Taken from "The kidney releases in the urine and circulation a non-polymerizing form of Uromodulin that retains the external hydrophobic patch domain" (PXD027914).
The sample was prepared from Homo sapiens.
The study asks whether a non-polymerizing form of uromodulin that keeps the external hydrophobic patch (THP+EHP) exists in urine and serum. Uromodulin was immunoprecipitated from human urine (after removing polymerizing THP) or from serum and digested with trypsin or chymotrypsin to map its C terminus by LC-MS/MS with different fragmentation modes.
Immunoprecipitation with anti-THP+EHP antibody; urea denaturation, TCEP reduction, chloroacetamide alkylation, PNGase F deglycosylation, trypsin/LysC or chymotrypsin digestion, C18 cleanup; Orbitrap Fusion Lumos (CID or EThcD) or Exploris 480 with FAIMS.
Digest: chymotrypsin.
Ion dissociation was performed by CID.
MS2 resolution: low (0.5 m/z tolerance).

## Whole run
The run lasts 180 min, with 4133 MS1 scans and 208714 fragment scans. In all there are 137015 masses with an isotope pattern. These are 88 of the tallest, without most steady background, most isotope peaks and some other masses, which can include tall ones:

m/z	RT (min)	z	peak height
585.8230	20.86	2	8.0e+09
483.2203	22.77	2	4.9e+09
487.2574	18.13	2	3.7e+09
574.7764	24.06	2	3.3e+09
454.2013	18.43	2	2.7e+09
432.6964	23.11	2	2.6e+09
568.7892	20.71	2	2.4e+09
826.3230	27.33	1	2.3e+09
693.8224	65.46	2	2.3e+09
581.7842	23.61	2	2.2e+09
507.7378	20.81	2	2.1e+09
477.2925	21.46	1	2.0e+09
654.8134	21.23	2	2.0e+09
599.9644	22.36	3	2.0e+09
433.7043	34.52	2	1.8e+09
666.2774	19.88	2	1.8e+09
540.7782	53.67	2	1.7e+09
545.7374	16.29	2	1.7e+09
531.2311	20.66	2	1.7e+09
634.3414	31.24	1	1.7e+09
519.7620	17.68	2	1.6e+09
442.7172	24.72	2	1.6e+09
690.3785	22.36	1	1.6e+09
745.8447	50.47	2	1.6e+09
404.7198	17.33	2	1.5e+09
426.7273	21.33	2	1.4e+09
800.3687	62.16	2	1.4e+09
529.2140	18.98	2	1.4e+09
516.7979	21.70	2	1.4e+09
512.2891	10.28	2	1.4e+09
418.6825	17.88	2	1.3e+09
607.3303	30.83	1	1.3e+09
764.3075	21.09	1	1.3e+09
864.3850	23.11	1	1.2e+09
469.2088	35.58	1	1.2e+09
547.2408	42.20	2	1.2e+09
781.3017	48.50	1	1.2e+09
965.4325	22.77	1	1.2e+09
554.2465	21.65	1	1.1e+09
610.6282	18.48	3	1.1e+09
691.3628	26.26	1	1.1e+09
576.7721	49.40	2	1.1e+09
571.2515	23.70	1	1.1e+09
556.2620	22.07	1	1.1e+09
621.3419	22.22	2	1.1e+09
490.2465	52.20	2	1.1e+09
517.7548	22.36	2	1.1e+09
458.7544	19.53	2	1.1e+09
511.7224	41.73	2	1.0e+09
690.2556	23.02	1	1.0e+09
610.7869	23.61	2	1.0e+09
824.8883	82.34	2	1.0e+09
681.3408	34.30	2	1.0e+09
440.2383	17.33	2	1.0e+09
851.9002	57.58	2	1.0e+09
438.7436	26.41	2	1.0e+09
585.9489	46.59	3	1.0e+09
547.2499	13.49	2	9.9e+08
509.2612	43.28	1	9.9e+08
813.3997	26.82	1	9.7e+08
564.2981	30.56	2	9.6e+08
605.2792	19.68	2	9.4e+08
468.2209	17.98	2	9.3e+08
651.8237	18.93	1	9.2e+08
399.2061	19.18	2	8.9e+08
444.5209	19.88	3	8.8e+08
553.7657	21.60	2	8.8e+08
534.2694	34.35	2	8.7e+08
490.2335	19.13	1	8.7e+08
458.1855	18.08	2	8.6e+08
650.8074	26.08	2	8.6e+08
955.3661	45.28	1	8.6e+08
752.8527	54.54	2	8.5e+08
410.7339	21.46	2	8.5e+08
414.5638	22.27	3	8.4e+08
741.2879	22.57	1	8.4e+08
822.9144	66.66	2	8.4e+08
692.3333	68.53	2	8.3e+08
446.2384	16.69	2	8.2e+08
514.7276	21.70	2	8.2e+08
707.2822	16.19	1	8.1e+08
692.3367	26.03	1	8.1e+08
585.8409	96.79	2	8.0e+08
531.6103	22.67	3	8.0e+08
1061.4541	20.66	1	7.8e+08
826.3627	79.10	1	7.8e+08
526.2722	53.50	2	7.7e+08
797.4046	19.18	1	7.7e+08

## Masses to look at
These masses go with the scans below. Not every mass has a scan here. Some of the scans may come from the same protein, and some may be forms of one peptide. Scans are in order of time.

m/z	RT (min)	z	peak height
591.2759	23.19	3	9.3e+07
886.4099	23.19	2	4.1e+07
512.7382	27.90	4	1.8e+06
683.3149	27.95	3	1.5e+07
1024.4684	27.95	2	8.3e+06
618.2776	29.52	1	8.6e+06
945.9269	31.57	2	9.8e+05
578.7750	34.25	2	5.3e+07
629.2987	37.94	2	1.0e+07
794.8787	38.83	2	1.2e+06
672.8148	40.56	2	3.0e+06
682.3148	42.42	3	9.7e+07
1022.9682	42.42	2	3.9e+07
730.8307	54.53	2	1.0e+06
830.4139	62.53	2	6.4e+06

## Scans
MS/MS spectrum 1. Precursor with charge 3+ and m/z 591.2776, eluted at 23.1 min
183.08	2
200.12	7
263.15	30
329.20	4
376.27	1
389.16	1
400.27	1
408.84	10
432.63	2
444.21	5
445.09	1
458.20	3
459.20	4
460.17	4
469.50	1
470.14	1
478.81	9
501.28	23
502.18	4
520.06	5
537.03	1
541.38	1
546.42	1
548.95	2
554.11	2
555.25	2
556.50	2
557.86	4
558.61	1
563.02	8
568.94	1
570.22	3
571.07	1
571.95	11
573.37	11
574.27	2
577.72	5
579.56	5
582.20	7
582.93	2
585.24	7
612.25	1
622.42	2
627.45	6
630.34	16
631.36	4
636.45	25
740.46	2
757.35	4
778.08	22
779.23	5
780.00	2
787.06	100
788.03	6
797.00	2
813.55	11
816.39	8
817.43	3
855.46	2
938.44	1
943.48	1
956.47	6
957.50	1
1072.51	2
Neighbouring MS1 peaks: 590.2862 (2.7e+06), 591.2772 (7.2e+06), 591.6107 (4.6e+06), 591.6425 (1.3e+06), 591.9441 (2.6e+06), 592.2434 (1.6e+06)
Candidate peptides:
1) AQPKAEDDTWEPEQK	almost certain
Protein: Pro-epidermal growth factor (EGF, P01133)
Peak assignments: y4 = 501.28, y5 = 630.34, y6 = 816.39, y6++ = 408.84, y7++ = 459.20, y13++ = 787.06, b2 = 200.12, b9 = 956.47, b9++ = 478.81, b10++ = 571.95, b11++ = 636.45, b14++ = 813.55, y13-H2O++ = 778.08, b10-H2O++ = 563.02, b11-H2O++ = 627.45, y4 13C = 502.18, y5 13C = 631.36, y6 13C = 817.43, b9 13C = 957.50

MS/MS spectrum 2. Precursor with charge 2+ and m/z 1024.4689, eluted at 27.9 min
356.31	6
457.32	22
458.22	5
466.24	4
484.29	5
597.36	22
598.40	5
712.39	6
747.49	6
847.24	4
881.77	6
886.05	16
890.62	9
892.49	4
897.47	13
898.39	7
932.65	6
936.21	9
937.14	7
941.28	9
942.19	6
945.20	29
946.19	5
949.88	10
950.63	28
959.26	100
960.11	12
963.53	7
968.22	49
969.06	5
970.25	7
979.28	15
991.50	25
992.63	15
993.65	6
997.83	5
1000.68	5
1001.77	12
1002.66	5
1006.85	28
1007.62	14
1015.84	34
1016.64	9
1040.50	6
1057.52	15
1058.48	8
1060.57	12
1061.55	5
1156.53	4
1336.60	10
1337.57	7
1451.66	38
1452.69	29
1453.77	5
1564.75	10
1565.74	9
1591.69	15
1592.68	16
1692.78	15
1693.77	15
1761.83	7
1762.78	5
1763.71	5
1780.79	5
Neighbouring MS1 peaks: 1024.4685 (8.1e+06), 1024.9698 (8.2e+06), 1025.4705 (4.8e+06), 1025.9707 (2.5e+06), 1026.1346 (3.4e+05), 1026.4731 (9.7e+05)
Candidate peptides:
1) RKGN[Deamidated]C[Carbamidomethyl]SSTVC[Carbamidomethyl]GQDLQSHL	almost certain
Protein: Pro-epidermal growth factor (EGF, P01133)
Peak assignments: y3 = 356.31, y4 = 484.29, y5 = 597.36, y6 = 712.39, y8 = 897.47, y9 = 1057.52, y10 = 1156.53, y14 = 1591.69, b4 = 457.32, b8 = 892.49, b9 = 991.50, b12 = 1336.60, b13 = 1451.66, b14 = 1564.75, b15 = 1692.78, b16++ = 890.62, b17++ = 959.26, y4-H2O = 466.24, y9-NH3 = 1040.50, b16-H2O = 1761.83, a9 = 963.53, prec-H2O++ = 1015.84, b4 13C = 458.22, y5 13C = 598.40, y8 13C = 898.39, b9 13C = 992.63, y9 13C = 1058.48, b12 13C = 1337.57, b13 13C = 1452.69, b14 13C = 1565.74, y14 13C = 1592.68, b15 13C = 1693.77

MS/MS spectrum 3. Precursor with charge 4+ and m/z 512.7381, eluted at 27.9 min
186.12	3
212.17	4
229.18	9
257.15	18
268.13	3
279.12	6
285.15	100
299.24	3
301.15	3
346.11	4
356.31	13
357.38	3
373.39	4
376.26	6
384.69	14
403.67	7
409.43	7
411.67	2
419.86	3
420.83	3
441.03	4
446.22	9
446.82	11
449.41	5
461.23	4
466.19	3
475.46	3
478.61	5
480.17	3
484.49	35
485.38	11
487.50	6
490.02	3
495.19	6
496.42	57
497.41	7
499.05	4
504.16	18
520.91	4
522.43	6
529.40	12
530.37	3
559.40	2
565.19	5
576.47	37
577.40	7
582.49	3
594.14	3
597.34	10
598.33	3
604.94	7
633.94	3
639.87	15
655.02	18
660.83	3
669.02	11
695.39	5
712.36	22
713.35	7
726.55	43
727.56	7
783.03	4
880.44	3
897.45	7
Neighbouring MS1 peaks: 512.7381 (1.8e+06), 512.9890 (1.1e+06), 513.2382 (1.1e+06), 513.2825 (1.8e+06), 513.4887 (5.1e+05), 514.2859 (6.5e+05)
The same neutral mass as scan 2, at another charge and at about the same time. Recurring here: scan 2's y3, y4, y5, y6 and y8.
Candidate peptides:
1) RKGN[Deamidated]C[Carbamidomethyl]SSTVC[Carbamidomethyl]GQDLQSHL	highly likely
Protein: Pro-epidermal growth factor (EGF, P01133)
Peak assignments: y3 = 356.31, y4 = 484.49, y5 = 597.34, y6 = 712.36, y8 = 897.45, y9++ = 529.40, b2 = 285.15, b4++ = 229.18, b8++ = 446.82, b9++ = 496.42, b10++ = 576.47, b10+++ = 384.69, b11++ = 604.94, b12++ = 669.02, b13++ = 726.55, b14++ = 783.03, b17+++ = 639.87, a2 = 257.15, y3 13C = 357.38, y4 13C = 485.38, y5 13C = 598.33, y6 13C = 713.35

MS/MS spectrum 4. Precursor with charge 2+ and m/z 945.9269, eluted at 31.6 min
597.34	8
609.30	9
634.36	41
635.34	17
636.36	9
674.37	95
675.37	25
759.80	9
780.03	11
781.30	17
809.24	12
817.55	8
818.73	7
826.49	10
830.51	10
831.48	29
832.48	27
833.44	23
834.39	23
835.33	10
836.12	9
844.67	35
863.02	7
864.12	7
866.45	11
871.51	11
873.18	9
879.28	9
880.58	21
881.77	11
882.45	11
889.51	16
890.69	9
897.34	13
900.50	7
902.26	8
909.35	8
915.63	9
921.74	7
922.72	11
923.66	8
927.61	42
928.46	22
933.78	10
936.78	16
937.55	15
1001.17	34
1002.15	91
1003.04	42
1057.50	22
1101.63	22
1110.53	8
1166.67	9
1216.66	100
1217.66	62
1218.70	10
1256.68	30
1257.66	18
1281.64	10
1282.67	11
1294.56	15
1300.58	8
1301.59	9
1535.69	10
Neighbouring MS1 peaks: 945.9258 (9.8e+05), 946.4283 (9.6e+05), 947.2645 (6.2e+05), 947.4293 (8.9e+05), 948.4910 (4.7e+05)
Compared with scan 2, the neutral mass is about 157.08 Da lighter. Recurring here: that scan's y5, y8 and y9. Shifted by that mass: that scan's b9 to 834.39 (b8 here), b13 to 1294.56 (b12 here), b15 to 1535.69 (b14 here).
Candidate peptides:
1) KGNC[Carbamidomethyl]SSTVC[Carbamidomethyl]GQDLQSHL	highly likely
Protein: Pro-epidermal growth factor (EGF, P01133)
Peak assignments: y5 = 597.34, y8 = 897.34, y9 = 1057.50, b6 = 634.36, b8 = 834.39, b12 = 1294.56, b14 = 1535.69, b16++ or y8-NH3 = 880.58, b6 13C = 635.34, b8 13C = 835.33

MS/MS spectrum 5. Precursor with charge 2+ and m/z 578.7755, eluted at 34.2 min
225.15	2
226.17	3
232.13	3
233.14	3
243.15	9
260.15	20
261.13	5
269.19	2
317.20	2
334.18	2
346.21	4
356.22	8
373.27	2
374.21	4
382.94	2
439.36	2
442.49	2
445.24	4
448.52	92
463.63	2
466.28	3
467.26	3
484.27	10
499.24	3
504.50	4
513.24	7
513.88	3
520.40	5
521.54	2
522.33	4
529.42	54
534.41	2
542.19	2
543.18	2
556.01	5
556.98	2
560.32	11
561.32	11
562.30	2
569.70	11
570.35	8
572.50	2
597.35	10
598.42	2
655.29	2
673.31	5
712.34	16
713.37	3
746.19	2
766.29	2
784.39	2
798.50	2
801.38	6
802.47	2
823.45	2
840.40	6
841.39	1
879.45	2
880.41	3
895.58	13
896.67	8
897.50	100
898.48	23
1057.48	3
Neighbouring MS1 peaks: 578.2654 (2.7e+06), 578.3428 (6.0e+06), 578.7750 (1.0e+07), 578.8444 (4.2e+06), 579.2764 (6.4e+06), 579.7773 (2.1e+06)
Relative to scan 4, the neutral mass is about 734.30 Da lighter. Shared peaks include scan 4's y5, y8 and y9. Moved by the same mass: that scan's b12 to 560.32 (b5 here), b14 to 801.38 (b7 here).
Candidate peptides:
1) VC[Carbamidomethyl]GQDLQSHL	almost certain
Protein: Pro-epidermal growth factor (EGF, P01133)
Peak assignments: y2 = 269.19, y3 = 356.22, y4 = 484.27, y5 = 597.35, y6 = 712.34, y7 = 840.40, y8 = 897.50, y9 = 1057.48, y9++ = 529.42, b2 = 260.15, b3 = 317.20, b4 = 445.24, b5 = 560.32, b6 = 673.31, b7 = 801.38, y4-H2O = 466.28, y8-H2O = 879.45, y8-NH3 = 880.41, b5-H2O = 542.19, b6-H2O = 655.29, a2 = 232.13, prec-H2O++ = 569.70, y5 13C = 598.42, y6 13C = 713.37, b7 13C = 802.47, y7 13C = 841.39, y8 13C = 898.48

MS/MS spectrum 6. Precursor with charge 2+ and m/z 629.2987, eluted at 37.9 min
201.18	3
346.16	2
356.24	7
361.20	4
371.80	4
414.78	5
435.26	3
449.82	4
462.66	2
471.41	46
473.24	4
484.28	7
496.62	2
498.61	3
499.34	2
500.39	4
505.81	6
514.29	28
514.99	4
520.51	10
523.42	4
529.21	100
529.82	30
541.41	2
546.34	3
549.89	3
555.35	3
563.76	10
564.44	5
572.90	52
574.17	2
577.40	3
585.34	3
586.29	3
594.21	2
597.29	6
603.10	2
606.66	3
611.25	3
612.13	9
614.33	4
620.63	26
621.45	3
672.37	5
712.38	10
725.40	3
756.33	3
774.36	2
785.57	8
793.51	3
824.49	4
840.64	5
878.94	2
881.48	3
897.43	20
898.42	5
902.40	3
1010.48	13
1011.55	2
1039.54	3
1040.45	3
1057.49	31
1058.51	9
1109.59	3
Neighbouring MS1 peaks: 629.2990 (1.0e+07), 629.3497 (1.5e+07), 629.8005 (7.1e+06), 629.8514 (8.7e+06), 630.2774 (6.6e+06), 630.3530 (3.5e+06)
Compared with scan 5, the neutral mass is about 101.05 Da heavier. The peaks in common include scan 5's y3, y4, y5, y6, y8 and y9. Moved by the same mass: that scan's b2 to 361.20 (b3 here), b4 to 546.34 (b5 here), b6 to 774.36 (b7 here), b7 to 902.40 (b8 here).
Candidate peptides:
1) TVC[Carbamidomethyl]GQDLQSHL	almost certain
Protein: Pro-epidermal growth factor (EGF, P01133)
Peak assignments: y3 = 356.24, y4 = 484.28, y5 = 597.29, y6 = 712.38, y8 = 897.43, y9 = 1057.49, b2 = 201.18, b3 = 361.20, b5 = 546.34, b7 = 774.36, b8 = 902.40, b10++ = 563.76, y9-H2O = 1039.54, y9-H2O++ = 520.51, b7-H2O = 756.33, y9++ or b5-NH3 = 529.21, prec-H2O++ = 620.63, y8 13C = 898.42, y9 13C = 1058.51

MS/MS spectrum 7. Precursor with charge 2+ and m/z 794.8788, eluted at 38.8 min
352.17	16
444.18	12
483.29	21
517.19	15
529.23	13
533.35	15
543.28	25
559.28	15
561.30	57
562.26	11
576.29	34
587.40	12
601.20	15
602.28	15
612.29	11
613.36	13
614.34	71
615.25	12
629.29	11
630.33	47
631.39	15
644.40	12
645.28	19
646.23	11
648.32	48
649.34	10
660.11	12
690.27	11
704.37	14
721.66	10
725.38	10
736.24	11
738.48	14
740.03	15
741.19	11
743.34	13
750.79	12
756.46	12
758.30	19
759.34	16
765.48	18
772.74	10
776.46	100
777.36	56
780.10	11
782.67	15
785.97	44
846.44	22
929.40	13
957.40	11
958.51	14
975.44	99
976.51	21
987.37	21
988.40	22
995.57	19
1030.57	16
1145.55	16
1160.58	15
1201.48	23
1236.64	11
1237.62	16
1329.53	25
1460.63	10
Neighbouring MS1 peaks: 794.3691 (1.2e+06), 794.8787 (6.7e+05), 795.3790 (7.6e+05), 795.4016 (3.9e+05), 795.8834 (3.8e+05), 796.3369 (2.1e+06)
Candidate peptides:
1) KAEDDTWEPEQKL	almost certain
Protein: Pro-epidermal growth factor (EGF, P01133)
Peak assignments: y4 = 517.19, y5 = 614.34, y6 = 743.34, y7 = 929.40, y8 = 1030.57, y9 = 1145.55, y12 = 1460.63, b4 = 444.18, b5 = 559.28, b7 = 846.44, b8 = 975.44, b10 = 1201.48, b11 = 1329.53, y6-H2O = 725.38, b8-H2O = 957.40, prec-H2O++ = 785.97, y5 13C = 615.25, b8 13C = 976.51

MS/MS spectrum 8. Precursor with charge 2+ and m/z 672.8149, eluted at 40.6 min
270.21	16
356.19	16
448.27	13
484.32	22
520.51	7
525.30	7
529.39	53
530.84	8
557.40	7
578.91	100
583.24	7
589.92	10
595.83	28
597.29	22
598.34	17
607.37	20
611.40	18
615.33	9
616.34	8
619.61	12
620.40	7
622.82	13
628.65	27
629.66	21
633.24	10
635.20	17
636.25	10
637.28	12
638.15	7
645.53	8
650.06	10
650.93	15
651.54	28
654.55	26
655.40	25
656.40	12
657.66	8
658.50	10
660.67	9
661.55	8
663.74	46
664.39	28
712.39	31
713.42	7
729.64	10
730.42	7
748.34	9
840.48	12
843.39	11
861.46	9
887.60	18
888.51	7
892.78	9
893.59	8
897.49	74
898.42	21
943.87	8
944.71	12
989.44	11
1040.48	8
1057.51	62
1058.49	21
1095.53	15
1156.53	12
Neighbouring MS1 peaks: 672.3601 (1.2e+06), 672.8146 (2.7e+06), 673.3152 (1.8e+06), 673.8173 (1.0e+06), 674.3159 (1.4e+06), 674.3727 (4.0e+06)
Compared with scan 6, this peptide measures about 87.03 Da heavier. Recurring here: that scan's y3, y4, y5, y6, y8 and y9. Moved by the same mass: that scan's b3 to 448.27 (b4 here), b5 to 633.24 (b6 here), b7 to 861.46 (b8 here), b8 to 989.44 (b9 here).
Candidate peptides:
1) STVC[Carbamidomethyl]GQDLQSHL	almost certain
Protein: Pro-epidermal growth factor (EGF, P01133)
Peak assignments: y3 = 356.19, y4 = 484.32, y5 = 597.29, y6 = 712.39, y7 = 840.48, y8 = 897.49, y9 = 1057.51, y9++ = 529.39, y10 = 1156.53, y10++ = 578.91, b4 = 448.27, b6 = 633.24, b7 = 748.34, b8 = 861.46, b9 = 989.44, y9-NH3 = 1040.48, y9-H2O++ = 520.51, b3-H2O = 270.21, b6-H2O = 615.33, b8-H2O = 843.39, prec-H2O++ = 663.74, y6 13C = 713.42, y8 13C = 898.42

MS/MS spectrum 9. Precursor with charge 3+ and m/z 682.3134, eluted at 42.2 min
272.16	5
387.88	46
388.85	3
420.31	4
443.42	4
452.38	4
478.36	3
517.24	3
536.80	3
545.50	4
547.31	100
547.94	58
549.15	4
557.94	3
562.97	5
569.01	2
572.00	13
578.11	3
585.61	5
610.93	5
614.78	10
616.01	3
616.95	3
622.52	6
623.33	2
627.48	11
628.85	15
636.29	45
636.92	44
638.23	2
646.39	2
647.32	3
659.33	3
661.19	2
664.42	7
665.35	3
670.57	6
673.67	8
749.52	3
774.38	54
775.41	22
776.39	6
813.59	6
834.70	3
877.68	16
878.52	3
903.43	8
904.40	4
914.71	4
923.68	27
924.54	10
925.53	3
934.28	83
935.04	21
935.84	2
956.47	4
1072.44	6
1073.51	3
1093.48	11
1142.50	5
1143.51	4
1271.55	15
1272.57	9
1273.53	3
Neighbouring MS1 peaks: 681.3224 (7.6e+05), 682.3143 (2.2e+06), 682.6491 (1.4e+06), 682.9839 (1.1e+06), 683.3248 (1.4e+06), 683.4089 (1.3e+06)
Relative to scan 1, this peptide measures about 273.11 Da heavier. Shared peaks include scan 1's b9, b10++, b11++ and b14++. Moved by the same mass, divided by the ion's charge: scan 1's y4 to 774.38 (y6 here), y5 to 903.43 (y7 here), y6++ to 545.50 (y8++ here), y13++ to 923.68 (y15++ here).
Candidate peptides:
1) AQPKAEDDTWEPEQKLC[Carbamidomethyl]	almost certain
Protein: Pro-epidermal growth factor (EGF, P01133)
Peak assignments: y3 = 420.31, y4 = 547.94, y6 = 774.38, y6++ = 387.88, y7 = 903.43, y8++ = 545.50, y15++ = 923.68, b9 = 956.47, b10 = 1142.50, b10++ = 572.00, b11 = 1271.55, b11++ = 636.29, b13++ = 749.52, b14++ = 813.59, b15++ = 877.68, b16++ = 934.28, y5-H2O = 659.33, b5-H2O = 478.36, b11-H2O++ = 627.48, y7 13C = 904.40, b10 13C = 1143.51, b11 13C = 1272.57

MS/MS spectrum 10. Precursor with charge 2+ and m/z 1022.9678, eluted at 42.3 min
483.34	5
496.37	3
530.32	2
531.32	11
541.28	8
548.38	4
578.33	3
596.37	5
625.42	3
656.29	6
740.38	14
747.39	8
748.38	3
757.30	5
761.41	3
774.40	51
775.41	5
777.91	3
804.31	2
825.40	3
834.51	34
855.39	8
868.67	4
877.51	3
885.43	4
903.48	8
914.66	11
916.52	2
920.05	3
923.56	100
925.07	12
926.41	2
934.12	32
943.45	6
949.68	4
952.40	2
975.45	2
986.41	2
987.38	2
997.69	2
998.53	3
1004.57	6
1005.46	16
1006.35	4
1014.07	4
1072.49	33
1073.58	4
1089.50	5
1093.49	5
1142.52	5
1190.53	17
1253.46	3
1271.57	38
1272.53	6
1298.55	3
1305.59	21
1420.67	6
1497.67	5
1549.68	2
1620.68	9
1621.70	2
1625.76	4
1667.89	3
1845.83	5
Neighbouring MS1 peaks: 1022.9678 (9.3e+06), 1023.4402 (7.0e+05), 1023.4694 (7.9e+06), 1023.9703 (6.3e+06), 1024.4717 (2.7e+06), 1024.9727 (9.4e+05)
Same neutral mass as scan 9, at another charge and at about the same time. The peaks in common include scan 9's b10, b11, b16++, y4, y6, y7 and y15++.
Candidate peptides:
1) AQPKAEDDTWEPEQKLC[Carbamidomethyl]	almost certain
Protein: Pro-epidermal growth factor (EGF, P01133)
Peak assignments: y4 = 548.38, y6 = 774.40, y7 = 903.48, y8 = 1089.50, y9 = 1190.53, y10 = 1305.59, y11 = 1420.67, y12 = 1549.68, y13 = 1620.68, y15 = 1845.83, y15++ = 923.56, y16++ = 987.38, b5 = 496.37, b6 = 625.42, b7 = 740.38, b8 = 855.39, b10 = 1142.52, b11 = 1271.57, b13 = 1497.67, b14 = 1625.76, b16++ = 934.12, y4-H2O = 530.32, y4-NH3 = 531.32, y6-NH3 = 757.30, y7-H2O = 885.43, y8-NH3 = 1072.49, y15-H2O++ = 914.66, b11-H2O = 1253.46, b16-H2O++ = 925.07, prec-H2O++ = 1014.07, y8-NH3 13C = 1073.58, b11 13C = 1272.53, y13 13C = 1621.70

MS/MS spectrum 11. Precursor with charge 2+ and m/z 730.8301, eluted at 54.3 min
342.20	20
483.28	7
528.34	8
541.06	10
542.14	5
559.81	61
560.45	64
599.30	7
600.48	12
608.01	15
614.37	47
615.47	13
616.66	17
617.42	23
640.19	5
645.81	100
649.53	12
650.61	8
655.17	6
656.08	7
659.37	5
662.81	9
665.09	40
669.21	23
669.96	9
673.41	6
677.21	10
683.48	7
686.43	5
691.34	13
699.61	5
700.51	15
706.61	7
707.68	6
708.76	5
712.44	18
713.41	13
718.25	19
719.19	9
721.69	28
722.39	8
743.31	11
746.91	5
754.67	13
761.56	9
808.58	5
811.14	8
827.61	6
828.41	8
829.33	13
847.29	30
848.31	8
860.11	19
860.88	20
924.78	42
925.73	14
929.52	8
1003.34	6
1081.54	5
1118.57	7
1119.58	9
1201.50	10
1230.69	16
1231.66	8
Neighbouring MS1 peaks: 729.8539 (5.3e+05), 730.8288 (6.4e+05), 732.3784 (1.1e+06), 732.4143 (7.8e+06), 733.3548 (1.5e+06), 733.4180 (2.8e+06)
Compared with scan 7, the neutral mass is about 128.10 Da lighter. Recurring here: scan 7's y5, y6 and y7. Shifted by that mass: that scan's b7 to 718.25 (b6 here), b8 to 847.29 (b7 here), b11 to 1201.50 (b10 here).
Candidate peptides:
1) AEDDTWEPEQKL	highly likely
Protein: Pro-epidermal growth factor (EGF, P01133)
Peak assignments: y5 = 614.37, y6 = 743.31, y7 = 929.52, b6 = 718.25, b7 = 847.29, b10 = 1201.50, b7-H2O = 829.33, prec-H2O++ = 721.69, y5 13C = 615.47, b6 13C = 719.19, b7 13C = 848.31

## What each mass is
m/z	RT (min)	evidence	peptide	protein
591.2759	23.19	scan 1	AQPKAEDDTWEPEQK	EGF
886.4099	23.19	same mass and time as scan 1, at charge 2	AQPKAEDDTWEPEQK	EGF
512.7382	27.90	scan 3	RKGN[Deamidated]C[Carbamidomethyl]SSTVC[Carbamidomethyl]GQDLQSHL	EGF
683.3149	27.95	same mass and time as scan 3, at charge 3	RKGN[Deamidated]C[Carbamidomethyl]SSTVC[Carbamidomethyl]GQDLQSHL	EGF
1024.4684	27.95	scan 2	RKGN[Deamidated]C[Carbamidomethyl]SSTVC[Carbamidomethyl]GQDLQSHL	EGF
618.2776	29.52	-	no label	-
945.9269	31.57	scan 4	KGNC[Carbamidomethyl]SSTVC[Carbamidomethyl]GQDLQSHL	EGF
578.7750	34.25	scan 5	VC[Carbamidomethyl]GQDLQSHL	EGF
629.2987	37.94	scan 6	TVC[Carbamidomethyl]GQDLQSHL	EGF
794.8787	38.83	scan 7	KAEDDTWEPEQKL	EGF
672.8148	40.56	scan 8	STVC[Carbamidomethyl]GQDLQSHL	EGF
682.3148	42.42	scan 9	AQPKAEDDTWEPEQKLC[Carbamidomethyl]	EGF
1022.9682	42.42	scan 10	AQPKAEDDTWEPEQKLC[Carbamidomethyl]	EGF
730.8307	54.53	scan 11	AEDDTWEPEQKL	EGF
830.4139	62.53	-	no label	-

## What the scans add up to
- Scans 1, 2, 3, 4, 5, 6, 7, 8, 9, 10 and 11: 9 peptides of Pro-epidermal growth factor (EGF, P01133). These scans cover residues 302-318 and 321-338 of its 1207 residues.